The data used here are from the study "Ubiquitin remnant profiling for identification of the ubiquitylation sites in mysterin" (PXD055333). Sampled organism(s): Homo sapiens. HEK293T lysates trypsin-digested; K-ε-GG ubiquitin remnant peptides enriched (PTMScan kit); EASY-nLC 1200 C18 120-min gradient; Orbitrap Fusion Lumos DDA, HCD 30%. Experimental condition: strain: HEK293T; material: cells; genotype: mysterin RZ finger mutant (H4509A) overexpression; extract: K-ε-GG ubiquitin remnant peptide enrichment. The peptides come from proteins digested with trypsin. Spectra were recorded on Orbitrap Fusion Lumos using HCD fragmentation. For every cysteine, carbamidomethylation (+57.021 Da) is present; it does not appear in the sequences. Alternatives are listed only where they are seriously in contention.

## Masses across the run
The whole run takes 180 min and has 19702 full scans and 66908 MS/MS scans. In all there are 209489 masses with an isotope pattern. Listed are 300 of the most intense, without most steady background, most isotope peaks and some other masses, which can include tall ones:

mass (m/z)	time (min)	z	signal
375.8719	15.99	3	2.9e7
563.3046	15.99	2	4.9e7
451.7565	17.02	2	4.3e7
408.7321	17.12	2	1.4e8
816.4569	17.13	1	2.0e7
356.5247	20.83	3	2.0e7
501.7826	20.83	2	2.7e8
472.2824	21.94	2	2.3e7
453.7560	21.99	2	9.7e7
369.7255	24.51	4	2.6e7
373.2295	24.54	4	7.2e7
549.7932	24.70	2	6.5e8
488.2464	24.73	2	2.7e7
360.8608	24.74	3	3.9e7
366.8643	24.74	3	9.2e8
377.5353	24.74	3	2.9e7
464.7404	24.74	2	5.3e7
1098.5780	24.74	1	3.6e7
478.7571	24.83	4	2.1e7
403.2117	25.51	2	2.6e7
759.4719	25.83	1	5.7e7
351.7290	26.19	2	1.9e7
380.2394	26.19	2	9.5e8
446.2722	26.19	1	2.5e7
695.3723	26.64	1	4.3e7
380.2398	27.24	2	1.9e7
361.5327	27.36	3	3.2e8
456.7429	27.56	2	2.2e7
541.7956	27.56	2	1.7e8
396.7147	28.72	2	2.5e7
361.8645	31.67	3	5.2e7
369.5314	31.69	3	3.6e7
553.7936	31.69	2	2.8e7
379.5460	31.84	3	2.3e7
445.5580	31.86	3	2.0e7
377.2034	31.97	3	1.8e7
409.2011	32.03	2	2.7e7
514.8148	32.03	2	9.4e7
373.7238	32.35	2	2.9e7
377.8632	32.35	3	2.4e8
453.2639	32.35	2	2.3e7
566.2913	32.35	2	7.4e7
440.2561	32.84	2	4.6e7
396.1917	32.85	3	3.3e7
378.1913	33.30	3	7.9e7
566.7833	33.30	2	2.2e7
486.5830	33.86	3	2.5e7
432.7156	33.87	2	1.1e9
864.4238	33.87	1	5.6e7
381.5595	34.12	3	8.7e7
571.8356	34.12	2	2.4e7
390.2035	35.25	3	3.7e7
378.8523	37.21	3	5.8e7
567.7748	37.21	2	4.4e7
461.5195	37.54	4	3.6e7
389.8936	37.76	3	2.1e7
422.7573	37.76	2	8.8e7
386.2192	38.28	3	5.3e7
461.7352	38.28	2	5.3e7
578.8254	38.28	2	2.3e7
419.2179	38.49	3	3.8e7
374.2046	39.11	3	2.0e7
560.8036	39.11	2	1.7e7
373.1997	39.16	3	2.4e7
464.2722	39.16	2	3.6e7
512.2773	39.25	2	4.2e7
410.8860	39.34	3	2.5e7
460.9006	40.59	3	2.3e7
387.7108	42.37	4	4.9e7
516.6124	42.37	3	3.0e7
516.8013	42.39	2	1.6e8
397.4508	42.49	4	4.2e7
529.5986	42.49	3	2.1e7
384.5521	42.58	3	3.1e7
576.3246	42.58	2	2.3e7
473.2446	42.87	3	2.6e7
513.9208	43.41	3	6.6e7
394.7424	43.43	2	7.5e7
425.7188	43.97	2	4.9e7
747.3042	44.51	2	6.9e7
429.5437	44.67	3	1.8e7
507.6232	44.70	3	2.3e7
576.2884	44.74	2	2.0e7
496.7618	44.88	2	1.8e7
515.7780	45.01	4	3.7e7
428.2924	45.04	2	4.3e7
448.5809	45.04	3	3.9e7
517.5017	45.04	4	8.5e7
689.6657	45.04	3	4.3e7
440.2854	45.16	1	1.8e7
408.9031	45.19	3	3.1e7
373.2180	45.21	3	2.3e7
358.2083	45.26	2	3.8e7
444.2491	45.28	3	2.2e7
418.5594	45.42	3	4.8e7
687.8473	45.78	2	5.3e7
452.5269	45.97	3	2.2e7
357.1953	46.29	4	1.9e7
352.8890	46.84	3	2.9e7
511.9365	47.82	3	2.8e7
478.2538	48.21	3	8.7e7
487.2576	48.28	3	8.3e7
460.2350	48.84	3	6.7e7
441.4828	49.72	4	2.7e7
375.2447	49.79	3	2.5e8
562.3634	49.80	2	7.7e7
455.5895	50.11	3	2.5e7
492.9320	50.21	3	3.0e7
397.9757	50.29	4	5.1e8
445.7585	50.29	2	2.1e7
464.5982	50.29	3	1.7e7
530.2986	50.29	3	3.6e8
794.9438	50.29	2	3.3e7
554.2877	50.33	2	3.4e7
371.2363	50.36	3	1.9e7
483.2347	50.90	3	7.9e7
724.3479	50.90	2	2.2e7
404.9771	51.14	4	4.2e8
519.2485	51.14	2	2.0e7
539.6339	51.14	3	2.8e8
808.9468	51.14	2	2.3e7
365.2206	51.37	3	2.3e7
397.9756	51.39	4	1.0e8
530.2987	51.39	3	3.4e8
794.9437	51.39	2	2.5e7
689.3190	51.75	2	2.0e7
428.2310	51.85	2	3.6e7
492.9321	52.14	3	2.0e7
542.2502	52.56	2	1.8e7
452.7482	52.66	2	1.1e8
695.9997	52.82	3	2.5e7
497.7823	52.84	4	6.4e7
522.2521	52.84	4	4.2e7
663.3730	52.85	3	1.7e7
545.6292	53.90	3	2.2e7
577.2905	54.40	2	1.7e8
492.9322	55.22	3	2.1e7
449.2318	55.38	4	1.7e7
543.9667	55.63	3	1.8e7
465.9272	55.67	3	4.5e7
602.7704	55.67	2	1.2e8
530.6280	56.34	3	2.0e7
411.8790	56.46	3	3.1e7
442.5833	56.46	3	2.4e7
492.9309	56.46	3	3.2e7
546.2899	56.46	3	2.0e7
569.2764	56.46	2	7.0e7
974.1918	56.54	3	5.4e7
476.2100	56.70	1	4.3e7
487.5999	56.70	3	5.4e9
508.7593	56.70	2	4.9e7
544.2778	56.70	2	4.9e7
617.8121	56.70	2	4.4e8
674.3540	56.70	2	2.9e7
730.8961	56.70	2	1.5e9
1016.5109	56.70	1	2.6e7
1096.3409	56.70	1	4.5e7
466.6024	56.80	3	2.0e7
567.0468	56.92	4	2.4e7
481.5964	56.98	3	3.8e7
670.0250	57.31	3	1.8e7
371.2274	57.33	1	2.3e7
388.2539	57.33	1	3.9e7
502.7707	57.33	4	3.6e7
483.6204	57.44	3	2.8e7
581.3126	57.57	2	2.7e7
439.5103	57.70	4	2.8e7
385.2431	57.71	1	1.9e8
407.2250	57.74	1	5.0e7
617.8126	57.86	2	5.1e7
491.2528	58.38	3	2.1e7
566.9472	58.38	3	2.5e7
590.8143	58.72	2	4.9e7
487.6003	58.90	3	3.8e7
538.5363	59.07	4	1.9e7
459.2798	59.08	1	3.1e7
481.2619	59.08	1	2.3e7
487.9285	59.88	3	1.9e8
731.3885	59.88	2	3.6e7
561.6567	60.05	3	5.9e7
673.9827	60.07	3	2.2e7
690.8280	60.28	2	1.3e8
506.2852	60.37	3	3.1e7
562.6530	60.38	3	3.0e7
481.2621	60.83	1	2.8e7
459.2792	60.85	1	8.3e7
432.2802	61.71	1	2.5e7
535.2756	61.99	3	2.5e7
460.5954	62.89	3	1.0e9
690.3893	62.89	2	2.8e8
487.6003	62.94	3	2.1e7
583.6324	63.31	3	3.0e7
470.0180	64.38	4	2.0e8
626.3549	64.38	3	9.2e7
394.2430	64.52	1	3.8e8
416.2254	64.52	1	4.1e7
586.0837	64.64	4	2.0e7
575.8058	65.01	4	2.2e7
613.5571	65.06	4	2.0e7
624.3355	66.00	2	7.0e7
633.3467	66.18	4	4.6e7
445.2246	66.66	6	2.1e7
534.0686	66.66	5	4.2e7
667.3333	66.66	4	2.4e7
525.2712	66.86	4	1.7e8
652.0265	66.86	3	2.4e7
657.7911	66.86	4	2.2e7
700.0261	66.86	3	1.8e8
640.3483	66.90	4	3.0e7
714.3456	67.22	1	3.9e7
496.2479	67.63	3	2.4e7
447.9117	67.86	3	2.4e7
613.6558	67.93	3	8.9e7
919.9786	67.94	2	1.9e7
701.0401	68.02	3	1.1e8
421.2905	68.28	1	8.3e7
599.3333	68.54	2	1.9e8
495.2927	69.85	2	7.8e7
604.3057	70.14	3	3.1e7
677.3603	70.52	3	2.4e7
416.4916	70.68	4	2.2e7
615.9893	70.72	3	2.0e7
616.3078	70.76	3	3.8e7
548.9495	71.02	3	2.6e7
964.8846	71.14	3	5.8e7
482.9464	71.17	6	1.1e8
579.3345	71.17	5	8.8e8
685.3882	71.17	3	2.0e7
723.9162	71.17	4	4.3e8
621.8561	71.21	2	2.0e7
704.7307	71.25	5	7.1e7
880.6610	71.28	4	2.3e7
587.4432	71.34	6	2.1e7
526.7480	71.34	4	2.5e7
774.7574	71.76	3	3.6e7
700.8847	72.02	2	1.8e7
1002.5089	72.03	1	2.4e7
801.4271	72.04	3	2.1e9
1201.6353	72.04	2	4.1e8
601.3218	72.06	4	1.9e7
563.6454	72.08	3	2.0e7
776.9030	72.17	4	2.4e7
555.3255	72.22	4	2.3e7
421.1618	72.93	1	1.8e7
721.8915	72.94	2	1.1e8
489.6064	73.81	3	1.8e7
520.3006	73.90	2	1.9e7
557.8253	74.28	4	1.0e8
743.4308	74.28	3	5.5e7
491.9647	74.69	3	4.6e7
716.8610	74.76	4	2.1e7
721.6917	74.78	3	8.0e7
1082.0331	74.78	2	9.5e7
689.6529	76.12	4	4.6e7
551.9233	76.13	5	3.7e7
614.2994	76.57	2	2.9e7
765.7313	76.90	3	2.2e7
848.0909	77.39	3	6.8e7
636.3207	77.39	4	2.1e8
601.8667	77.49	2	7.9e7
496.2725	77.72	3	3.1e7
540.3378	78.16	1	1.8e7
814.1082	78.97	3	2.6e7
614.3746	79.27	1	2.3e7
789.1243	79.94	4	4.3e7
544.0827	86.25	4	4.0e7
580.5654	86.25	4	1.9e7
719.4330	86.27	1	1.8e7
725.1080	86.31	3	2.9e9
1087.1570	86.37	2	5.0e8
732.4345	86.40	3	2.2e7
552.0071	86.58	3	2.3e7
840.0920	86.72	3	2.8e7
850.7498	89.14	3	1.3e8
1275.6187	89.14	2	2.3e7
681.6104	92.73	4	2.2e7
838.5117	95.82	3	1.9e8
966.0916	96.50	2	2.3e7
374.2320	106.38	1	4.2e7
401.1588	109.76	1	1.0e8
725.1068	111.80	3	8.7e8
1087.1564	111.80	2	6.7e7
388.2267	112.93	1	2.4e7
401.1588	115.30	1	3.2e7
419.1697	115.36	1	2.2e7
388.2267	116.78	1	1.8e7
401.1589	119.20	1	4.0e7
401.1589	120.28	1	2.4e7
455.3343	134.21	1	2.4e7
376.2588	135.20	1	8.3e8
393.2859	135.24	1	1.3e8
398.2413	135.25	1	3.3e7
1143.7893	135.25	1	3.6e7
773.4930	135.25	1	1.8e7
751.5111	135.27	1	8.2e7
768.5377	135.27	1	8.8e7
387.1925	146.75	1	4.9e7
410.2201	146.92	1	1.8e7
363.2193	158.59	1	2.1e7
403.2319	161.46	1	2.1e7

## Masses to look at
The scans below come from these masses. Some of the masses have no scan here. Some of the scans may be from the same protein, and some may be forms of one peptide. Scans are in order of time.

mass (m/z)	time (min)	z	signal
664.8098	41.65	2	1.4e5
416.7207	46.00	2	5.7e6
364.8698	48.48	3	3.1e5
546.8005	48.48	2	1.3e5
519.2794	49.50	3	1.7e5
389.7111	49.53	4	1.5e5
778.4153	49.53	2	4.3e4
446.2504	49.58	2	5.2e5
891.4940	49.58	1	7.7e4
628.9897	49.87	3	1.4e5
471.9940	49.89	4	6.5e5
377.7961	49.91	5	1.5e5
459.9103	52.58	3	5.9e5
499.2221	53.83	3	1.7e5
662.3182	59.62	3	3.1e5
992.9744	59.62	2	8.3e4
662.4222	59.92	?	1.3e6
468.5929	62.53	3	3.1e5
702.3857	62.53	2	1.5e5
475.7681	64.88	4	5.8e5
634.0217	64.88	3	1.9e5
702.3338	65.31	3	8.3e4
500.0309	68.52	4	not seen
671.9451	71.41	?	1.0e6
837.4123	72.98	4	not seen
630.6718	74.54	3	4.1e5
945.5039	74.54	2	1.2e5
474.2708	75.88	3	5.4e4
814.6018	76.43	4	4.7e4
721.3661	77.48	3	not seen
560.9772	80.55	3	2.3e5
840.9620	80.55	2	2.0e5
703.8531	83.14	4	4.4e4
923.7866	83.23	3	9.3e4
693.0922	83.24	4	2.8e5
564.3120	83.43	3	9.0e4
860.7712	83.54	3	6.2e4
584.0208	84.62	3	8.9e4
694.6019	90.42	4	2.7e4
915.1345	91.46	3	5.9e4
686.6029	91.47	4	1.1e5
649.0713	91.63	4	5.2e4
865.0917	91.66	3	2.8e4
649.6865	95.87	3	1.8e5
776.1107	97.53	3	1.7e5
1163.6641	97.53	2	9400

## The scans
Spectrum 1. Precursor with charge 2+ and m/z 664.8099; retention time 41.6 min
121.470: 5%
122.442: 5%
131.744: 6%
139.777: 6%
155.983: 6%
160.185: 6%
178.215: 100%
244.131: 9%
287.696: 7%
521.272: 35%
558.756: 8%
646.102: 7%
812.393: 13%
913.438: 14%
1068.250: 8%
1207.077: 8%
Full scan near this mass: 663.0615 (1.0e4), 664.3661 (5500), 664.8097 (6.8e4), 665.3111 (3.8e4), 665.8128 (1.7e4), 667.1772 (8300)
Assignments: 244.131 = y2-NH3+, 521.272 = y4+, 812.393 = y6+, 913.438 = y7+
Candidates:
1) ADTQTYQPYNK (confidence 90%)
Protein: Enhancer of rudimentary homolog (ERH, P84090)

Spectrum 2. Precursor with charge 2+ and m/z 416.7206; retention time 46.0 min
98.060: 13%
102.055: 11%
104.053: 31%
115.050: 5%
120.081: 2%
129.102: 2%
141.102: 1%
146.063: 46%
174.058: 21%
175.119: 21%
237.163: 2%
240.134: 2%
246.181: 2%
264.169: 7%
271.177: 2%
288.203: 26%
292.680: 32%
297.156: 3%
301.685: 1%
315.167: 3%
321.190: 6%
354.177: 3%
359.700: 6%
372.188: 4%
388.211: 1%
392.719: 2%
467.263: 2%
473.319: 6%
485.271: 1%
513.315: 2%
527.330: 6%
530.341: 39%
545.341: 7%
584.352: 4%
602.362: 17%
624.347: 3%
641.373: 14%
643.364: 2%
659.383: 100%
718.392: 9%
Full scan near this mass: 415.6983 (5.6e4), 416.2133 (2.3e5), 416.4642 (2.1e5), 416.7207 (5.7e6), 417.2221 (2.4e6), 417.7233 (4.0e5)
Assignments: nothing assigned
Candidates: unassigned

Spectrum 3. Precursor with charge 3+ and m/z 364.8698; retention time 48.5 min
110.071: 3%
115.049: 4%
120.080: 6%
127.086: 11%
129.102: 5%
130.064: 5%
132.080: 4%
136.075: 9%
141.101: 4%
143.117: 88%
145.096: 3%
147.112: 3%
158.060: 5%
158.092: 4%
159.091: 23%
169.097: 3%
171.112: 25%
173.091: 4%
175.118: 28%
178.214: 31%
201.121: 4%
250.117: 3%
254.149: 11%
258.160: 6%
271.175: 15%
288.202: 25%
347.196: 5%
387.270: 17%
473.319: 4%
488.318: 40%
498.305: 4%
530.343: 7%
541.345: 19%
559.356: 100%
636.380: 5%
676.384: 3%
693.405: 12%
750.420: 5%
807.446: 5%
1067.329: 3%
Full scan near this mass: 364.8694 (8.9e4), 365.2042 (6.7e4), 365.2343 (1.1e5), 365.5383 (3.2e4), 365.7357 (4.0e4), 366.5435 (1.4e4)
Assignments: 136.075 = imm Y, 158.092 = y1-NH3+, 159.091 = imm W, 175.118 = y1+, 258.160 = a2+, 271.175 = y2-NH3+, 288.202 = y2+, 530.343 = y3+, 676.384 = y4-NH3+, 693.405 = y4+, 807.446 = y5+
Candidates:
1) VWNYK[+114.0429]LR (confidence 95%)
Protein: Coatomer subunit alpha (COPA, P53621)

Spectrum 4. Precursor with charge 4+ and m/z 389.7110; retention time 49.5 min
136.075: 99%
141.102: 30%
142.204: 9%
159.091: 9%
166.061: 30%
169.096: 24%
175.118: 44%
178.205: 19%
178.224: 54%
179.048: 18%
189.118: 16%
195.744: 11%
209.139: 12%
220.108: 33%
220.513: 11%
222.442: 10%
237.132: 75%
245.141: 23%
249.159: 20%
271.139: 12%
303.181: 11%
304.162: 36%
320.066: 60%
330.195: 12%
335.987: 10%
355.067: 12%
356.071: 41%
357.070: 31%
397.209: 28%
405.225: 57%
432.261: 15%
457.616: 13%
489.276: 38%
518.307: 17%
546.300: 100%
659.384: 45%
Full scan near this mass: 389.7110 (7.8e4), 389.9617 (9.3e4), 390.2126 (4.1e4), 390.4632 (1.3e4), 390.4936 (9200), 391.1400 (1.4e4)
Assignments: 136.075 = imm Y, 141.102 = PA-CO internal, 169.096 = PA internal, 175.118 = y1+, 209.139 = a2+, 237.132 = b2+, 304.162 = y2+, 330.195 = y4++, 397.209 = PALD internal, 405.225 = b4+, 518.307 = b5+, 546.300 = y3+, 659.384 = y4+
Candidates:
1) VHPALDTYIK[+114.0429]ER (confidence 99%)
Protein: Testis-expressed protein 264 (TEX264, Q9Y6I9)

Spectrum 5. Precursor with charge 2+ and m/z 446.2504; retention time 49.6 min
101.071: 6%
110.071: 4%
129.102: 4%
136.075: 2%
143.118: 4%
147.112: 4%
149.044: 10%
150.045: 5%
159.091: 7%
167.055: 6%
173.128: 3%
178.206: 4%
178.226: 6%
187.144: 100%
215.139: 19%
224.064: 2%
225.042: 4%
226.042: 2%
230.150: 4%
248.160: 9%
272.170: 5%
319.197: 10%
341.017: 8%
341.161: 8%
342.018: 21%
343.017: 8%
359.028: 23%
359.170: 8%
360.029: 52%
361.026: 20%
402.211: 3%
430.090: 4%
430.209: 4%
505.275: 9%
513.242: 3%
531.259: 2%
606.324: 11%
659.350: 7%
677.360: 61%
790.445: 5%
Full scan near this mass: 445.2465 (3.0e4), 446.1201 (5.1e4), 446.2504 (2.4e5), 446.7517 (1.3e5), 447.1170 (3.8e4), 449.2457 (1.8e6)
Assignments: 129.102 = y1-H2O+, 147.112 = y1+, 159.091 = imm W, 187.144 = a2+, 215.139 = b2+, 230.150 = y2-H2O+, 248.160 = y2+, 319.197 = y3+, 341.161 = ATW-H2O internal, 359.170 = ATW internal, 430.209 = ATWA internal, 505.275 = y4+, 606.324 = y5+, 659.350 = y6-H2O+, 677.360 = y6+, 790.445 = y7+
Candidates:
1) TLATWATK (confidence 99%)
Protein: Importin subunit beta-1 (KPNB1, Q14974)

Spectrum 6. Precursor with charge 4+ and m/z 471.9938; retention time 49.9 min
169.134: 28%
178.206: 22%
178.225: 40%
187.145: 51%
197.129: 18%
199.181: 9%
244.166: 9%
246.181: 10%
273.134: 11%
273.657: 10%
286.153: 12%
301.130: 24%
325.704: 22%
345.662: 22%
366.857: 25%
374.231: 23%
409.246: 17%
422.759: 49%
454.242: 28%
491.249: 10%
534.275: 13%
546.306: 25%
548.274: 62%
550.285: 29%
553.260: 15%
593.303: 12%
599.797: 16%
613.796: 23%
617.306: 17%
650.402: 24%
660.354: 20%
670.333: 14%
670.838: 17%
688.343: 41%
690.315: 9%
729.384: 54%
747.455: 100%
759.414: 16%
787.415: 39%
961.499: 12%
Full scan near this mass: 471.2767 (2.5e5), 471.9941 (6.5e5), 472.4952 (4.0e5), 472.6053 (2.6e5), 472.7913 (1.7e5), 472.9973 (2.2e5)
Assignments: 246.181 = y2+, 273.657 = y4++, 286.153 = b2+, 366.857 = y9+++, 409.246 = y3+, 454.242 = b4+, 491.249 = b9++, 546.306 = y4+, 548.274 = b10++, 613.796 = b11++, 617.306 = b5+, 670.333 = b12++, 670.838 = b12++ isotope, 688.343 = b6+, 759.414 = a7+, 787.415 = b7+, 961.499 = y8+
Candidates:
1) ERPAYAVHGNMLHYVK (confidence 99%)
Protein: Coatomer subunit alpha (COPA, P53621)

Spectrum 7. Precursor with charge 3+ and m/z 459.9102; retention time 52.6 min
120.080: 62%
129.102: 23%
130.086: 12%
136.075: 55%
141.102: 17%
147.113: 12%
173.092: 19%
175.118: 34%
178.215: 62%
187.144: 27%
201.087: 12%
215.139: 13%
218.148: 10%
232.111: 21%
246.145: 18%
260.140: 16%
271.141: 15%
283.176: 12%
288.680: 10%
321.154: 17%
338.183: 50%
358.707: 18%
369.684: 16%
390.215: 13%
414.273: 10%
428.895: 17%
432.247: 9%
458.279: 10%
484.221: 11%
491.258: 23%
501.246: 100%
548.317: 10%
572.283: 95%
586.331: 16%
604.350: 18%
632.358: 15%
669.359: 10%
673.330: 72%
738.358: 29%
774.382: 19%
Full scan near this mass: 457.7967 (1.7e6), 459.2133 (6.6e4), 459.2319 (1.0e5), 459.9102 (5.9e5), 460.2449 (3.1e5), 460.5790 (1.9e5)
Assignments: 120.080 = imm F, 136.075 = imm Y, 173.092 = TA internal, 175.118 = y1+, 187.144 = TI-CO internal, 215.139 = TI internal, 321.154 = y2-NH3+, 338.183 = y2+, 390.215 = b2+, 484.221 = y3-NH3+, 491.258 = b3+, 501.246 = y3+, 572.283 = y4+, 586.331 = b4-H2O+, 604.350 = b4+, 673.330 = y5+, 774.382 = y6+
Candidates:
1) FK[+114.0429]TITTAYYR (confidence 99%)
Protein: Ras-related protein Rab-13 (RAB13, P51153)

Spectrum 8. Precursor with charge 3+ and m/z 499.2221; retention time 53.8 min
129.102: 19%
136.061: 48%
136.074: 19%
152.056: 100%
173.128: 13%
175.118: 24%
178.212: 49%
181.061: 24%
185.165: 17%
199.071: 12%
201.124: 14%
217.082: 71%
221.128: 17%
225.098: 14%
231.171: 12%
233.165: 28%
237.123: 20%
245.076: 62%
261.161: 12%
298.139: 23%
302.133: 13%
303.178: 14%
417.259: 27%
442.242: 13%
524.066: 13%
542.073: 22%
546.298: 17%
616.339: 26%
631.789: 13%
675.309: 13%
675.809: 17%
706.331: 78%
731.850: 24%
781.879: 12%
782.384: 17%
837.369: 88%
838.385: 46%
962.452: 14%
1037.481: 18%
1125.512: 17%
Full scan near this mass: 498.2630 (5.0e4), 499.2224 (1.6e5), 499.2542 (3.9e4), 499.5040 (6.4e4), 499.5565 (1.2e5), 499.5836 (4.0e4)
Assignments: 175.118 = y1+, 217.082 = a2+, 245.076 = b2+, 302.133 = VDS internal, 417.259 = y2+, 546.298 = y3+, 706.331 = y4+, 837.369 = y5+, 1037.481 = y7+
Candidates:
1) DEVDSLMCEK[+114.0429]R (confidence 99%)
Protein: Serine/threonine-protein kinase N2 (PKN2, Q16513)

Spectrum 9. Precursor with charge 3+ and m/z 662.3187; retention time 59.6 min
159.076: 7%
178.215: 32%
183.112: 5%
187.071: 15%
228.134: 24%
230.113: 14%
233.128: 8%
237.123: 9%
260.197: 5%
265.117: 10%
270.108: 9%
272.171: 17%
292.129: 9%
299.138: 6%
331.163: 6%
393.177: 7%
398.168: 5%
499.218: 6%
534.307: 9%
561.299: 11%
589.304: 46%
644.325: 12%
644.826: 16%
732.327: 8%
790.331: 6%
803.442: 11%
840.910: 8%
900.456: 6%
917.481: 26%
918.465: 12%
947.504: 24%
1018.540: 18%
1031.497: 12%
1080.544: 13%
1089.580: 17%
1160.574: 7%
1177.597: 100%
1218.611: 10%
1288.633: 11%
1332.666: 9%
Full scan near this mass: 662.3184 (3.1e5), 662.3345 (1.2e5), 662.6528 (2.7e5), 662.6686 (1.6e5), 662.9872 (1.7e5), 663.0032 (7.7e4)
Assignments: 159.076 = a2+, 187.071 = b2+, 230.113 = TQ internal, 237.123 = TY-CO internal, 260.197 = y2+, 265.117 = TY internal, 270.108 = b3-H2O+, 292.129 = YQ internal, 331.163 = TQT internal, 393.177 = QTY internal, 398.168 = b4-H2O+, 499.218 = b5-H2O+, 561.299 = y4+, 589.304 = y8++, 644.325 = y9-H2O++, 644.826 = y9-NH3++, 732.327 = PYNK[+114.0429]D internal, 790.331 = b7-H2O+, 803.442 = y5+, 840.910 = y12-NH3++, 900.456 = y6-NH3+, 917.481 = y6+, 1080.544 = y7+, 1160.574 = y8-NH3+, 1177.597 = y8+, 1288.633 = y9-NH3+
Candidates:
1) ADTQTYQPYNK[+114.0429]DWIK (confidence 99%)
Protein: Enhancer of rudimentary homolog (ERH, P84090)

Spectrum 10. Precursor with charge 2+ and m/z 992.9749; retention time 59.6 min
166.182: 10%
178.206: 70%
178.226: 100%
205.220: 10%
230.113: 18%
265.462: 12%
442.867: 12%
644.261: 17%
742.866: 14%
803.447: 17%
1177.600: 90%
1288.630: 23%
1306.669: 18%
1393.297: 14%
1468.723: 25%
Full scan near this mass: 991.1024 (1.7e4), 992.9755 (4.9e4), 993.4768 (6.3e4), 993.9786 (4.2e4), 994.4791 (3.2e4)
Assignments: 803.447 = y5+, 1177.600 = y8+, 1288.630 = y9-NH3+, 1468.723 = y10+
Candidates:
1) ADTQTYQPYNK[+114.0429]DWIK (confidence 55%)
2) ADTQTYQPYNKDWIK[+114.0429] (confidence 5%)
3) something else (confidence 40%)
Protein: Enhancer of rudimentary homolog (ERH, P84090), if the peptide is right

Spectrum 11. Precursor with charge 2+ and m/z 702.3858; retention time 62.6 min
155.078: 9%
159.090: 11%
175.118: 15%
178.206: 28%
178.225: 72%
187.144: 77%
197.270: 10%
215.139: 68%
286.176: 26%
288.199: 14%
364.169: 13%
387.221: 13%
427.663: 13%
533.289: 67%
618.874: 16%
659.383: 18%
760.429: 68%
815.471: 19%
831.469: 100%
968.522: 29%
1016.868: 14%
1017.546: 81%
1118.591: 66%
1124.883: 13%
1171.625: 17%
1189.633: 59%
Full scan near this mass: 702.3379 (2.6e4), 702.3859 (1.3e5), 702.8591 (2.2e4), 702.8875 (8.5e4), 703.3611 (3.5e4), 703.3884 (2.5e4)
Compared with scan 5, this peptide measures about 512.27 Da heavier. The peaks in common include that scan's b2+. Moved by the same mass: scan 5's y1+ to 659.383 (y4+ here), y2+ to 760.429 (y5+ here), y3+ to 831.469 (y6+ here), y4+ to 1017.546 (y7+ here), y5+ to 1118.591 (y8+ here).
Assignments: 159.090 = imm W, 175.118 = y1+, 187.144 = a2+, 215.139 = b2+, 286.176 = b3+, 288.199 = y2+, 387.221 = b4+, 659.383 = y4+, 760.429 = y5+, 831.469 = y6+, 1017.546 = y7+, 1118.591 = y8+, 1171.625 = y9-H2O+, 1189.633 = y9+
Candidates:
1) TLATWATK[+114.0429]ELR (confidence 99%)
Protein: Importin subunit beta-1 (KPNB1, Q14974)

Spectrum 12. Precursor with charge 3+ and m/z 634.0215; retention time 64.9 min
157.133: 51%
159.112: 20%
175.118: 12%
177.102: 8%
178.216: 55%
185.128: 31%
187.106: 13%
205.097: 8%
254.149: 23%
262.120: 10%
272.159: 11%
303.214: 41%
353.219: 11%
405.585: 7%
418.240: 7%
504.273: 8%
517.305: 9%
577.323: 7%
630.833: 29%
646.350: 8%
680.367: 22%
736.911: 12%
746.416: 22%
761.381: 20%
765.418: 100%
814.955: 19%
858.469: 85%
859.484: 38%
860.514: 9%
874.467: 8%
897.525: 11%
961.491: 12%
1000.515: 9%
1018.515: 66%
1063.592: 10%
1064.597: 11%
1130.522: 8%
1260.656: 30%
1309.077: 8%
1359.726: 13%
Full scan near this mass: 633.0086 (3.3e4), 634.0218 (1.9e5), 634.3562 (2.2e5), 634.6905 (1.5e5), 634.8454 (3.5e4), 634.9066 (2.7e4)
Assignments: 157.133 = a2+, 159.112 = SV-CO internal, 175.118 = y1+, 185.128 = b2+, 187.106 = SV internal, 254.149 = b3-H2O+, 272.159 = b3+, 303.214 = y2+, 353.219 = b4-H2O+, 418.240 = y3+, 517.305 = y4+, 630.833 = y10++, 646.350 = y5+, 680.367 = y11++, 736.911 = y12++, 761.381 = y6+, 765.418 = y13++, 814.955 = y14++, 858.469 = y15++, 874.467 = y7+, 961.491 = y8+, 1000.515 = y9-H2O+, 1018.515 = y9+, 1260.656 = y10+, 1359.726 = y11+
Candidates:
1) ALSVGLVK[+114.0429]GSIDEVDKR (confidence 99%)
Protein: 26S proteasome non-ATPase regulatory subunit 13 (PSMD13, Q9UNM6)

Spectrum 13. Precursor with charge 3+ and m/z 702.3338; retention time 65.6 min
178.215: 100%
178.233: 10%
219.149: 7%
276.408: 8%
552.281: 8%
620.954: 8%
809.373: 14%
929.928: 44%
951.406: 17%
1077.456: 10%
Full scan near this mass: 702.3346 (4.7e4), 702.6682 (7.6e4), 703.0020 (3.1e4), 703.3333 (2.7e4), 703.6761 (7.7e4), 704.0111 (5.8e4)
Assignments: 219.149 = a2+, 929.928 = y15++, 951.406 = y7+
Candidates:
1) VFPPDEIEQVSNK[+114.0429]DDMK (confidence 45%)
2) VFPPDEIEQVSNKDDMK[+114.0429] (confidence 15%)
3) something else (confidence 40%)
Protein: Mitochondrial carrier homolog 1 (MTCH1, Q9NZJ7), if the peptide is right

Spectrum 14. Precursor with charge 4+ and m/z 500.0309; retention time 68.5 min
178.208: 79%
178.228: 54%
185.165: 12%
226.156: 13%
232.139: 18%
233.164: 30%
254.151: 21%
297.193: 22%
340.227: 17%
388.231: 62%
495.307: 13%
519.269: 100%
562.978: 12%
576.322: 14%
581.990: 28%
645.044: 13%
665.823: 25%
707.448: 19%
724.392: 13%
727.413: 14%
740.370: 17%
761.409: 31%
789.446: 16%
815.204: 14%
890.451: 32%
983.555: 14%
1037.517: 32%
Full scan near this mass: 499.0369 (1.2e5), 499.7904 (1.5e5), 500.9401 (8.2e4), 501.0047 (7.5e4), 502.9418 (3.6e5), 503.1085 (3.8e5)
Assignments: 226.156 = a3+, 232.139 = y2+, 254.151 = b3+, 297.193 = PAK internal, 388.231 = y4+, 519.269 = y5+, 581.990 = y15+++, 724.392 = y12++, 761.409 = y6+, 890.451 = y7+, 1037.517 = y8+
Candidates:
1) GPVPAKPTVLFEK[+114.0429]MGVGR (confidence 90%)
Protein: Microtubule-associated protein 1S (MAP1S, Q66K74)

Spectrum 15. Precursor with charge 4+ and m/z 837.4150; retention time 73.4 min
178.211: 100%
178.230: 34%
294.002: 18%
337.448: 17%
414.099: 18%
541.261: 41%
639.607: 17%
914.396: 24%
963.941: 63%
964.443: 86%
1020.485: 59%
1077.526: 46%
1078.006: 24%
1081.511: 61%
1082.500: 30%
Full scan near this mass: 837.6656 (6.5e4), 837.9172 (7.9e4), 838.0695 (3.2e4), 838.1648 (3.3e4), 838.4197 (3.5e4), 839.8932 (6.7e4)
Assignments: 541.261 = b10++, 914.396 = b16++, 963.941 = b17++, 964.443 = b17++ isotope, 1020.485 = b18++, 1081.511 = b10+
Candidates:
1) NGPDTERLPTSHTCFNVLLLPEYSSK[+114.0429]EK (confidence 55%)
2) NGPDTERLPTSHTCFNVLLLPEYSSKEK[+114.0429] (confidence 5%)
3) something else (confidence 40%)
Protein: Ubiquitin-protein ligase E3A (UBE3A, Q05086), if the peptide is right

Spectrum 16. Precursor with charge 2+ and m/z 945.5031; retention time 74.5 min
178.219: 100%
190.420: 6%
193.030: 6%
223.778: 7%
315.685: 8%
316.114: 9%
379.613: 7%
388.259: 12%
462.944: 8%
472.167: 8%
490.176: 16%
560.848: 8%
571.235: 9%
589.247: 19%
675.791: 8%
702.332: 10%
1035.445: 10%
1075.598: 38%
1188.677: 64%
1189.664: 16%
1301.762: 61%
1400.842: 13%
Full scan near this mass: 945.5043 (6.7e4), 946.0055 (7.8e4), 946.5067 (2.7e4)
Assignments: 316.114 = DEA internal, 388.259 = y4+, 472.167 = b5-H2O+, 490.176 = b5+, 571.235 = b6-H2O+, 589.247 = b6+, 702.332 = b7+, 1075.598 = y9+, 1188.677 = y10+, 1301.762 = y11+, 1400.842 = y12+
Candidates:
1) SSDEAVILCK[+114.0429]TAIGALK (confidence 90%)
Protein: 26S proteasome non-ATPase regulatory subunit 13 (PSMD13, Q9UNM6)

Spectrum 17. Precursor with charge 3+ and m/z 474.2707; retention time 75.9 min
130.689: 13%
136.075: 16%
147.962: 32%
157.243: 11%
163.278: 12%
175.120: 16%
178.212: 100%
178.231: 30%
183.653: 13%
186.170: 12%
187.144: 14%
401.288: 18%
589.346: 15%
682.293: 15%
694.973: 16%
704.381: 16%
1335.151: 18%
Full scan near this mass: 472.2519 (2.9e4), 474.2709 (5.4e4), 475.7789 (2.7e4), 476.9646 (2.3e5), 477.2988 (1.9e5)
Assignments: 175.120 = y1+, 401.288 = y3+, 589.346 = y5+, 704.381 = y6+
Candidates:
1) IK[+114.0429]FLTDGMLLR (confidence 90%)
Protein: ATP-dependent RNA helicase DHX33 (DHX33, Q9H6R0)

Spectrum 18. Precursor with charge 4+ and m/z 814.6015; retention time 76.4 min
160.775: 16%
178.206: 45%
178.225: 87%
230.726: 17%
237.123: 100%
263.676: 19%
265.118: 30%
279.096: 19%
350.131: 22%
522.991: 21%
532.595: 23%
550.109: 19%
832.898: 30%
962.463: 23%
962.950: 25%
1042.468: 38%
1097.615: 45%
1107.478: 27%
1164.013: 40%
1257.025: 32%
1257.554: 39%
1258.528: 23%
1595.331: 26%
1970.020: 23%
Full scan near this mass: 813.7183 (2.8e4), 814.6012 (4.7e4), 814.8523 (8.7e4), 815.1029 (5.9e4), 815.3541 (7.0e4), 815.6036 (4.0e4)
Assignments: 237.123 = a2+, 265.118 = b2+, 962.463 = y14++, 1042.468 = y15++, 1164.013 = y17++
Candidates:
1) TYADYESVNECMEGVCKMYEEHLK[+114.0429]R (confidence 40%)
2) TYADYESVNECMEGVCK[+114.0429]MYEEHLKR (confidence 20%)
3) something else (confidence 40%)
Protein: Enhancer of rudimentary homolog (ERH, P84090), if the peptide is right

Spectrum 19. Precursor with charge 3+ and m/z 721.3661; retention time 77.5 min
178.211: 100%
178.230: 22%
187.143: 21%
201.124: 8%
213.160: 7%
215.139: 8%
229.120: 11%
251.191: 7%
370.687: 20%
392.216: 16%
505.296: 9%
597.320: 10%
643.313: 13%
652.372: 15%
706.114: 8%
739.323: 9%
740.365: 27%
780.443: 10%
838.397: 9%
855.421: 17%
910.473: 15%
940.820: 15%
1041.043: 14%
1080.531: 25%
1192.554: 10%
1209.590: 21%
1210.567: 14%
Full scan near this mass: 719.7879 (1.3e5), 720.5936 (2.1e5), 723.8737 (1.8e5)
Assignments: nothing assigned
Candidates: no confident match

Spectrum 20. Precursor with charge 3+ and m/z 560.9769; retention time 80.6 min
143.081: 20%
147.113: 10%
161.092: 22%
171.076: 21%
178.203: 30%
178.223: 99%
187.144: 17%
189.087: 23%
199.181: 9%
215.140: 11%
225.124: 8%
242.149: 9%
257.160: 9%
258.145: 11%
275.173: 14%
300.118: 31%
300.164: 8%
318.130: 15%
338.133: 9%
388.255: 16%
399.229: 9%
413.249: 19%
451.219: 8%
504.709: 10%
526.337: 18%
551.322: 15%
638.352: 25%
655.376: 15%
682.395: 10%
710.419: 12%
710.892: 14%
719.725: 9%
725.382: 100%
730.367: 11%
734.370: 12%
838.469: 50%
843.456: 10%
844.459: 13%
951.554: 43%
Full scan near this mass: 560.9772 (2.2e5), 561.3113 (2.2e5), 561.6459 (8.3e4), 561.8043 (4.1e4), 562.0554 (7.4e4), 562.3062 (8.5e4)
Assignments: 147.113 = y1+, 161.092 = a2+, 171.076 = b2-H2O+, 189.087 = b2+, 242.149 = LQ internal, 257.160 = y2-H2O+, 258.145 = y2-NH3+, 275.173 = y2+, 300.118 = b3-H2O+, 300.164 = GK[+114.0429] internal, 318.130 = b3+, 338.133 = SSY internal, 388.255 = y3+, 413.249 = IGK[+114.0429] internal, 451.219 = LSSY internal, 526.337 = IGK[+114.0429]L internal, 551.322 = y4+, 638.352 = y5+, 682.395 = y11++, 725.382 = y6+, 730.367 = b6+, 838.469 = y7+, 843.456 = b7+, 951.554 = y8+
Candidates:
1) STEIGK[+114.0429]LLSSYLQK (confidence 99%)
Protein: Thymidylate kinase (DTYMK, P23919)

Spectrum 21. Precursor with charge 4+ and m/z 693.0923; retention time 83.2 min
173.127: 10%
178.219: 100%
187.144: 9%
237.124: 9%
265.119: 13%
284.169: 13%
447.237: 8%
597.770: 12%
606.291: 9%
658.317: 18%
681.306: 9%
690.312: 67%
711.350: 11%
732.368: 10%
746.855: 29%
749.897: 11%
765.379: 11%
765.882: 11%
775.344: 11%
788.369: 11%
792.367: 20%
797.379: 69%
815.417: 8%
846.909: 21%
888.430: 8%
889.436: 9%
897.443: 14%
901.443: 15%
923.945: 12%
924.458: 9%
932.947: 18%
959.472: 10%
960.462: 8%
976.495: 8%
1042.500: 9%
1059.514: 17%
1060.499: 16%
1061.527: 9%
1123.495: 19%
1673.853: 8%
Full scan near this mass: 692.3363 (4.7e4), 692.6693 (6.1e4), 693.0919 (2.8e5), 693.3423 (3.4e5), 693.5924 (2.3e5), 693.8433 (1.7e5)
Assignments: 237.124 = a2+, 265.119 = b2+, 284.169 = y2+, 447.237 = y3+, 597.770 = y10++, 606.291 = b5+, 658.317 = y12-CH4SO++, 681.306 = y12-H2O++, 690.312 = y12++, 711.350 = y5+, 746.855 = y13++, 765.379 = y14-CH4SO++, 765.882 = y14-CH4SO++ isotope, 775.344 = b6-NH3+, 788.369 = y14-H2O++, 792.367 = b6+, 797.379 = y14++, 846.909 = y15++, 888.430 = b7-NH3+, 889.436 = b7-NH3+ isotope, 897.443 = y16++, 901.443 = y7-H2O+, 923.945 = y17-H2O++, 924.458 = y17-NH3++, 932.947 = y17++, 959.472 = b8-NH3+, 976.495 = b8+, 1059.514 = b9-H2O+, 1060.499 = b9-NH3+, 1123.495 = y9+
Candidates:
1) YTLNNWLATVTLGQAGM[+15.9949]HATYYHK (confidence 99%)
Protein: Mitochondrial import receptor subunit TOM40 homolog (TOMM40, O96008)

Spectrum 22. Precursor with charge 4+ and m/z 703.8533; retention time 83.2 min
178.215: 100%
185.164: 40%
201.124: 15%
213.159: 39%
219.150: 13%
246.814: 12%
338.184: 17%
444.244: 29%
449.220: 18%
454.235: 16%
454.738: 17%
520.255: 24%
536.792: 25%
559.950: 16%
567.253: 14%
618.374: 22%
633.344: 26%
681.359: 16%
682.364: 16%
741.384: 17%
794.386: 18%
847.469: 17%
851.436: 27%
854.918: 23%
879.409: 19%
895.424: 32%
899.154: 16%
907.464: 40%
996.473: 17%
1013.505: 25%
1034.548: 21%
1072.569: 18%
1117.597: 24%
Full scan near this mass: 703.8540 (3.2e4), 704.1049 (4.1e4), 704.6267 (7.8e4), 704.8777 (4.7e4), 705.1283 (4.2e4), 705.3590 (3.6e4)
Assignments: nothing assigned
Candidates: no reliable match

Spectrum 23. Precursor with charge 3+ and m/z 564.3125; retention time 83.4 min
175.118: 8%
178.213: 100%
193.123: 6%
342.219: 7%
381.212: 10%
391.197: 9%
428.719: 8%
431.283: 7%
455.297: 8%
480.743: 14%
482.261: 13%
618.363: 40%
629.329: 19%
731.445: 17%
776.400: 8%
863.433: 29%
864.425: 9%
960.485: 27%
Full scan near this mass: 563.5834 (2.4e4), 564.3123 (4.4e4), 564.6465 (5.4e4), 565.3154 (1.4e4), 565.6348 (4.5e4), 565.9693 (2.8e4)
Assignments: 342.219 = b2+, 381.212 = y3+, 455.297 = b3+, 480.743 = y8++, 482.261 = y4+, 618.363 = b4+, 629.329 = y5+, 731.445 = b5+, 776.400 = y6+, 863.433 = y7+, 960.485 = y8+
Candidates:
1) K[+114.0429]VLYLPSFFTYAK (confidence 99%)
Protein: Mitochondrial carrier homolog 1 (MTCH1, Q9NZJ7)

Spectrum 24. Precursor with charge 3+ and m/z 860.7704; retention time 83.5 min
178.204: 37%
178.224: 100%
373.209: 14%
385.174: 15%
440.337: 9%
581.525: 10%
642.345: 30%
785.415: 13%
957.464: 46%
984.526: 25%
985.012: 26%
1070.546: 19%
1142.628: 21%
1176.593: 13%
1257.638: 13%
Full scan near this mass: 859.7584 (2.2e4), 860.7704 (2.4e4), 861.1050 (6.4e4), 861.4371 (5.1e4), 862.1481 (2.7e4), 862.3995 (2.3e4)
Assignments: 373.209 = y3+, 385.174 = PGTE internal, 642.345 = y6+, 957.464 = y8+, 984.526 = y16++, 1070.546 = y9+, 1176.593 = y20++
Candidates:
1) LDPGTEPLGTTK[+114.0429]WLWEPTAPEK (confidence 90%)
Protein: Testis-expressed protein 264 (TEX264, Q9Y6I9)

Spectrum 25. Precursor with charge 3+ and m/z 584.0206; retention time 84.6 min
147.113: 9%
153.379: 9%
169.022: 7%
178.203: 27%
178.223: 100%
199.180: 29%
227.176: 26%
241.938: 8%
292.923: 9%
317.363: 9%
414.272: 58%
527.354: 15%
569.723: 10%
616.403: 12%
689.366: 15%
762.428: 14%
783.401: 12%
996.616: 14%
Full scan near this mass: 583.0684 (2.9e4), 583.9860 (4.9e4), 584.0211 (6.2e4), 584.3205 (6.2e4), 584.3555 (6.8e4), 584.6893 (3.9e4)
Assignments: 147.113 = y1+, 199.180 = a2+, 227.176 = b2+, 414.272 = y4+, 527.354 = y5+, 762.428 = y13++, 996.616 = y8+
Candidates:
1) LLLEGVENK[+114.0429]LIPGLK (confidence 90%)
Protein: Long-chain-fatty-acid--CoA ligase 1 (ACSL1, P33121)

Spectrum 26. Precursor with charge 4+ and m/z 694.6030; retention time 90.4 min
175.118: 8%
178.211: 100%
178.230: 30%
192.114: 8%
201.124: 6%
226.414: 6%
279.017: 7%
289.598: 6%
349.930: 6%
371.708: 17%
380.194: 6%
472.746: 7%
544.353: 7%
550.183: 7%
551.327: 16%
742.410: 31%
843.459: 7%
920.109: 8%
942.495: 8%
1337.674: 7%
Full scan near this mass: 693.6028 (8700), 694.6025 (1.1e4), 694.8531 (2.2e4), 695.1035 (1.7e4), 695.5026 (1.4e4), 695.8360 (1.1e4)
Assignments: nothing assigned
Candidates: none found

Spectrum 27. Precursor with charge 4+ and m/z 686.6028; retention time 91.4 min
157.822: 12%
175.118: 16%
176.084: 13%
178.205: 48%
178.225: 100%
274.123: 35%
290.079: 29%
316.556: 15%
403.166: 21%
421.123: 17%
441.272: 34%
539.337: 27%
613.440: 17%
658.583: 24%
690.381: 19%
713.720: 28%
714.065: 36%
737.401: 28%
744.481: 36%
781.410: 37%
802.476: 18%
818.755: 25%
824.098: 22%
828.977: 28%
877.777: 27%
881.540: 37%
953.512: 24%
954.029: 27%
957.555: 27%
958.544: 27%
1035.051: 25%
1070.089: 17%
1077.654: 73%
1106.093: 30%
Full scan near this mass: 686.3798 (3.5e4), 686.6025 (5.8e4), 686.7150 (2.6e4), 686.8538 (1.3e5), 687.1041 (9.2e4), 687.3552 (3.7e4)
Assignments: 175.118 = y1+, 274.123 = b2+, 290.079 = CE internal, 403.166 = b3+, 421.123 = CEM internal, 441.272 = y7++, 539.337 = y9++, 613.440 = y5+, 713.720 = y18+++, 737.401 = y19+++, 744.481 = y6+, 824.098 = y21+++, 828.977 = y14++, 881.540 = y7+, 1070.089 = y18++, 1077.654 = y9+
Candidates:
1) ICEMAAYFTHSNLQPVHMILVLR (confidence 90%)
Protein: Coatomer subunit alpha (COPA, P53621)

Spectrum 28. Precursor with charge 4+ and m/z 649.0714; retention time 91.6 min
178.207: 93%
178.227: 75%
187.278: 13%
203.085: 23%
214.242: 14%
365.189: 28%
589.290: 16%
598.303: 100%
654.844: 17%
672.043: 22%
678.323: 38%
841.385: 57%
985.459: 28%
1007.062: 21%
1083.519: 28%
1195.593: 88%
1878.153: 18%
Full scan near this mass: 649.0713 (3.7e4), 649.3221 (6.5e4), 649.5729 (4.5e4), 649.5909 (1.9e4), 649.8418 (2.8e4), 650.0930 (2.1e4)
Assignments: 203.085 = MA internal, 365.189 = b3+, 589.290 = y9-H2O++, 598.303 = y9++, 654.844 = y10++, 678.323 = b6+, 841.385 = b7+, 985.459 = y7+, 1083.519 = b9+, 1195.593 = y9+
Candidates:
1) NLHSPEYLEMALPLFCK[+114.0429]AMSK (confidence 85%)
2) something else (confidence 15%)
Protein: Ubiquitin-protein ligase E3A (UBE3A, Q05086)

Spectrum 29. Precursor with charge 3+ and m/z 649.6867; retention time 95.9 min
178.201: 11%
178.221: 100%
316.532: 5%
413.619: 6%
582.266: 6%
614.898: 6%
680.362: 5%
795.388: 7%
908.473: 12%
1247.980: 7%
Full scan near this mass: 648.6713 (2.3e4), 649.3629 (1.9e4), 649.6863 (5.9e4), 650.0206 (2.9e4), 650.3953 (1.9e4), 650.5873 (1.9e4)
Assignments: 680.362 = y6+, 795.388 = y7+, 908.473 = y8+
Candidates:
1) DLK[+114.0429]LDNLLLDTEGFVK (confidence 60%)
2) something else (confidence 40%)
Protein: Serine/threonine-protein kinase N2 (PKN2, Q16513), if the peptide is right

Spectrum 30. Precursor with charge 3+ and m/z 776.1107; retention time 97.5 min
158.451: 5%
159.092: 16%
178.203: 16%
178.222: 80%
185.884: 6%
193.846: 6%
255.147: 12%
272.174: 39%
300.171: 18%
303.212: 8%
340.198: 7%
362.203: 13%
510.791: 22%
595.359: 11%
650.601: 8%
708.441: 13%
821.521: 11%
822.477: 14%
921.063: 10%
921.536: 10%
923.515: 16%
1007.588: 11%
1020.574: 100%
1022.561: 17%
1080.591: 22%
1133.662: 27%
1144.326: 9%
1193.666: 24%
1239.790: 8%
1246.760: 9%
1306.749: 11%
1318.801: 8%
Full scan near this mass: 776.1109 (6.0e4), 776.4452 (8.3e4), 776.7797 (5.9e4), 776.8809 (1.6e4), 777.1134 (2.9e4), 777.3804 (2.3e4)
Assignments: 159.092 = imm W, 272.174 = a2+, 300.171 = b2+, 362.203 = y3+, 510.791 = y9++, 595.359 = PIK[+114.0429]AA internal, 708.441 = PIK[+114.0429]AAI internal, 822.477 = y7+, 921.063 = y16++, 923.515 = y8+, 1020.574 = y9+, 1080.591 = b9+, 1133.662 = y10+, 1193.666 = b10+, 1246.760 = y11+, 1306.749 = b11+
Candidates:
1) WLGEPIK[+114.0429]AAILPTSIFLTNK (confidence 90%)
Protein: Protein arginine N-methyltransferase 5 (PRMT5, O14744)

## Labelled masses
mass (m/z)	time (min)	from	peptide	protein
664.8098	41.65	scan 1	ADTQTYQPYNK	ERH
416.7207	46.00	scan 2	no label	-
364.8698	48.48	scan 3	VWNYK[+114.0429]LR	COPA
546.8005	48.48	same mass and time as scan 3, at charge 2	VWNYK[+114.0429]LR	COPA
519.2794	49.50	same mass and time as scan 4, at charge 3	VHPALDTYIK[+114.0429]ER	TEX264
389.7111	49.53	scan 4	VHPALDTYIK[+114.0429]ER	TEX264
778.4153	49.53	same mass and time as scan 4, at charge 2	VHPALDTYIK[+114.0429]ER	TEX264
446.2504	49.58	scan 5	TLATWATK	KPNB1
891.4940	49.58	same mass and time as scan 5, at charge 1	TLATWATK	KPNB1
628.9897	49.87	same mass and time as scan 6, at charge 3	ERPAYAVHGNMLHYVK	COPA
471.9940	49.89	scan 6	ERPAYAVHGNMLHYVK	COPA
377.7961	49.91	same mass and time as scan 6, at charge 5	ERPAYAVHGNMLHYVK	COPA
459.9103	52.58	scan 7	FK[+114.0429]TITTAYYR	RAB13
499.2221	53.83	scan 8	DEVDSLMCEK[+114.0429]R	PKN2
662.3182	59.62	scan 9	ADTQTYQPYNK[+114.0429]DWIK	ERH
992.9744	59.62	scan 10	ADTQTYQPYNK[+114.0429]DWIK (uncertain)	ERH, if the peptide is right
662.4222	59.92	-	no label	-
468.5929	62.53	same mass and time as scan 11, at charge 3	TLATWATK[+114.0429]ELR	KPNB1
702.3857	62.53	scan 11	TLATWATK[+114.0429]ELR	KPNB1
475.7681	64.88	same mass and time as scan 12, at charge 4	ALSVGLVK[+114.0429]GSIDEVDKR	PSMD13
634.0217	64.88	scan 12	ALSVGLVK[+114.0429]GSIDEVDKR	PSMD13
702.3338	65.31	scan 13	VFPPDEIEQVSNK[+114.0429]DDMK (only a guess)	MTCH1, if the peptide is right
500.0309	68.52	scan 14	GPVPAKPTVLFEK[+114.0429]MGVGR	MAP1S
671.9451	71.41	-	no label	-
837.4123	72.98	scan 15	NGPDTERLPTSHTCFNVLLLPEYSSK[+114.0429]EK (uncertain)	UBE3A, if the peptide is right
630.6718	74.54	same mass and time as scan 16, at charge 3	SSDEAVILCK[+114.0429]TAIGALK	PSMD13
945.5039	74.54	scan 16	SSDEAVILCK[+114.0429]TAIGALK	PSMD13
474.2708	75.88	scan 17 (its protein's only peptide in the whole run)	IK[+114.0429]FLTDGMLLR	DHX33 (rests on one peptide)
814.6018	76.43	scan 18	TYADYESVNECMEGVCKMYEEHLK[+114.0429]R (only a guess)	ERH, if the peptide is right
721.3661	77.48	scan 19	no label	-
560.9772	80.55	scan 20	STEIGK[+114.0429]LLSSYLQK	DTYMK
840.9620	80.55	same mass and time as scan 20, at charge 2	STEIGK[+114.0429]LLSSYLQK	DTYMK
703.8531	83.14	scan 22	no label	-
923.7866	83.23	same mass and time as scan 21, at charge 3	YTLNNWLATVTLGQAGM[+15.9949]HATYYHK	TOMM40
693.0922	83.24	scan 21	YTLNNWLATVTLGQAGM[+15.9949]HATYYHK	TOMM40
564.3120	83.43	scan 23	K[+114.0429]VLYLPSFFTYAK	MTCH1
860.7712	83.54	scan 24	LDPGTEPLGTTK[+114.0429]WLWEPTAPEK	TEX264
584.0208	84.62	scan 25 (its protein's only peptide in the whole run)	LLLEGVENK[+114.0429]LIPGLK	ACSL1 (rests on one peptide)
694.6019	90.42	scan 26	no label	-
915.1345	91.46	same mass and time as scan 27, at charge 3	ICEMAAYFTHSNLQPVHMILVLR	COPA
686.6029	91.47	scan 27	ICEMAAYFTHSNLQPVHMILVLR	COPA
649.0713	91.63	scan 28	NLHSPEYLEMALPLFCK[+114.0429]AMSK	UBE3A
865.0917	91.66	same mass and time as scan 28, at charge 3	NLHSPEYLEMALPLFCK[+114.0429]AMSK	UBE3A
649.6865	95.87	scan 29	DLK[+114.0429]LDNLLLDTEGFVK (uncertain)	PKN2, if the peptide is right
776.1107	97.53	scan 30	WLGEPIK[+114.0429]AAILPTSIFLTNK	PRMT5
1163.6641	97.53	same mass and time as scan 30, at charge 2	WLGEPIK[+114.0429]AAILPTSIFLTNK	PRMT5

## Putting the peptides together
- Scans 1 and 9: 2 peptides of Enhancer of rudimentary homolog (ERH, P84090). These scans cover residues 74-88 of its 104 residues. Scans 10 and 18 may belong here too.
- Scans 3, 6 and 27: 3 peptides of Coatomer subunit alpha (COPA, P53621). These scans cover residues 77-83, 322-337 and 1084-1106 of its 1224 residues.
- Scans 4 and 24: 2 peptides of Testis-expressed protein 264 (TEX264, Q9Y6I9). These scans cover residues 151-162 and 289-310 of its 313 residues.
- Scans 5 and 11: 2 peptides of Importin subunit beta-1 (KPNB1, Q14974). These scans cover residues 860-870 of its 876 residues.
- Scans 12 and 16: 2 peptides of 26S proteasome non-ATPase regulatory subunit 13 (PSMD13, Q9UNM6). These scans cover residues 106-122 and 314-330 of its 376 residues.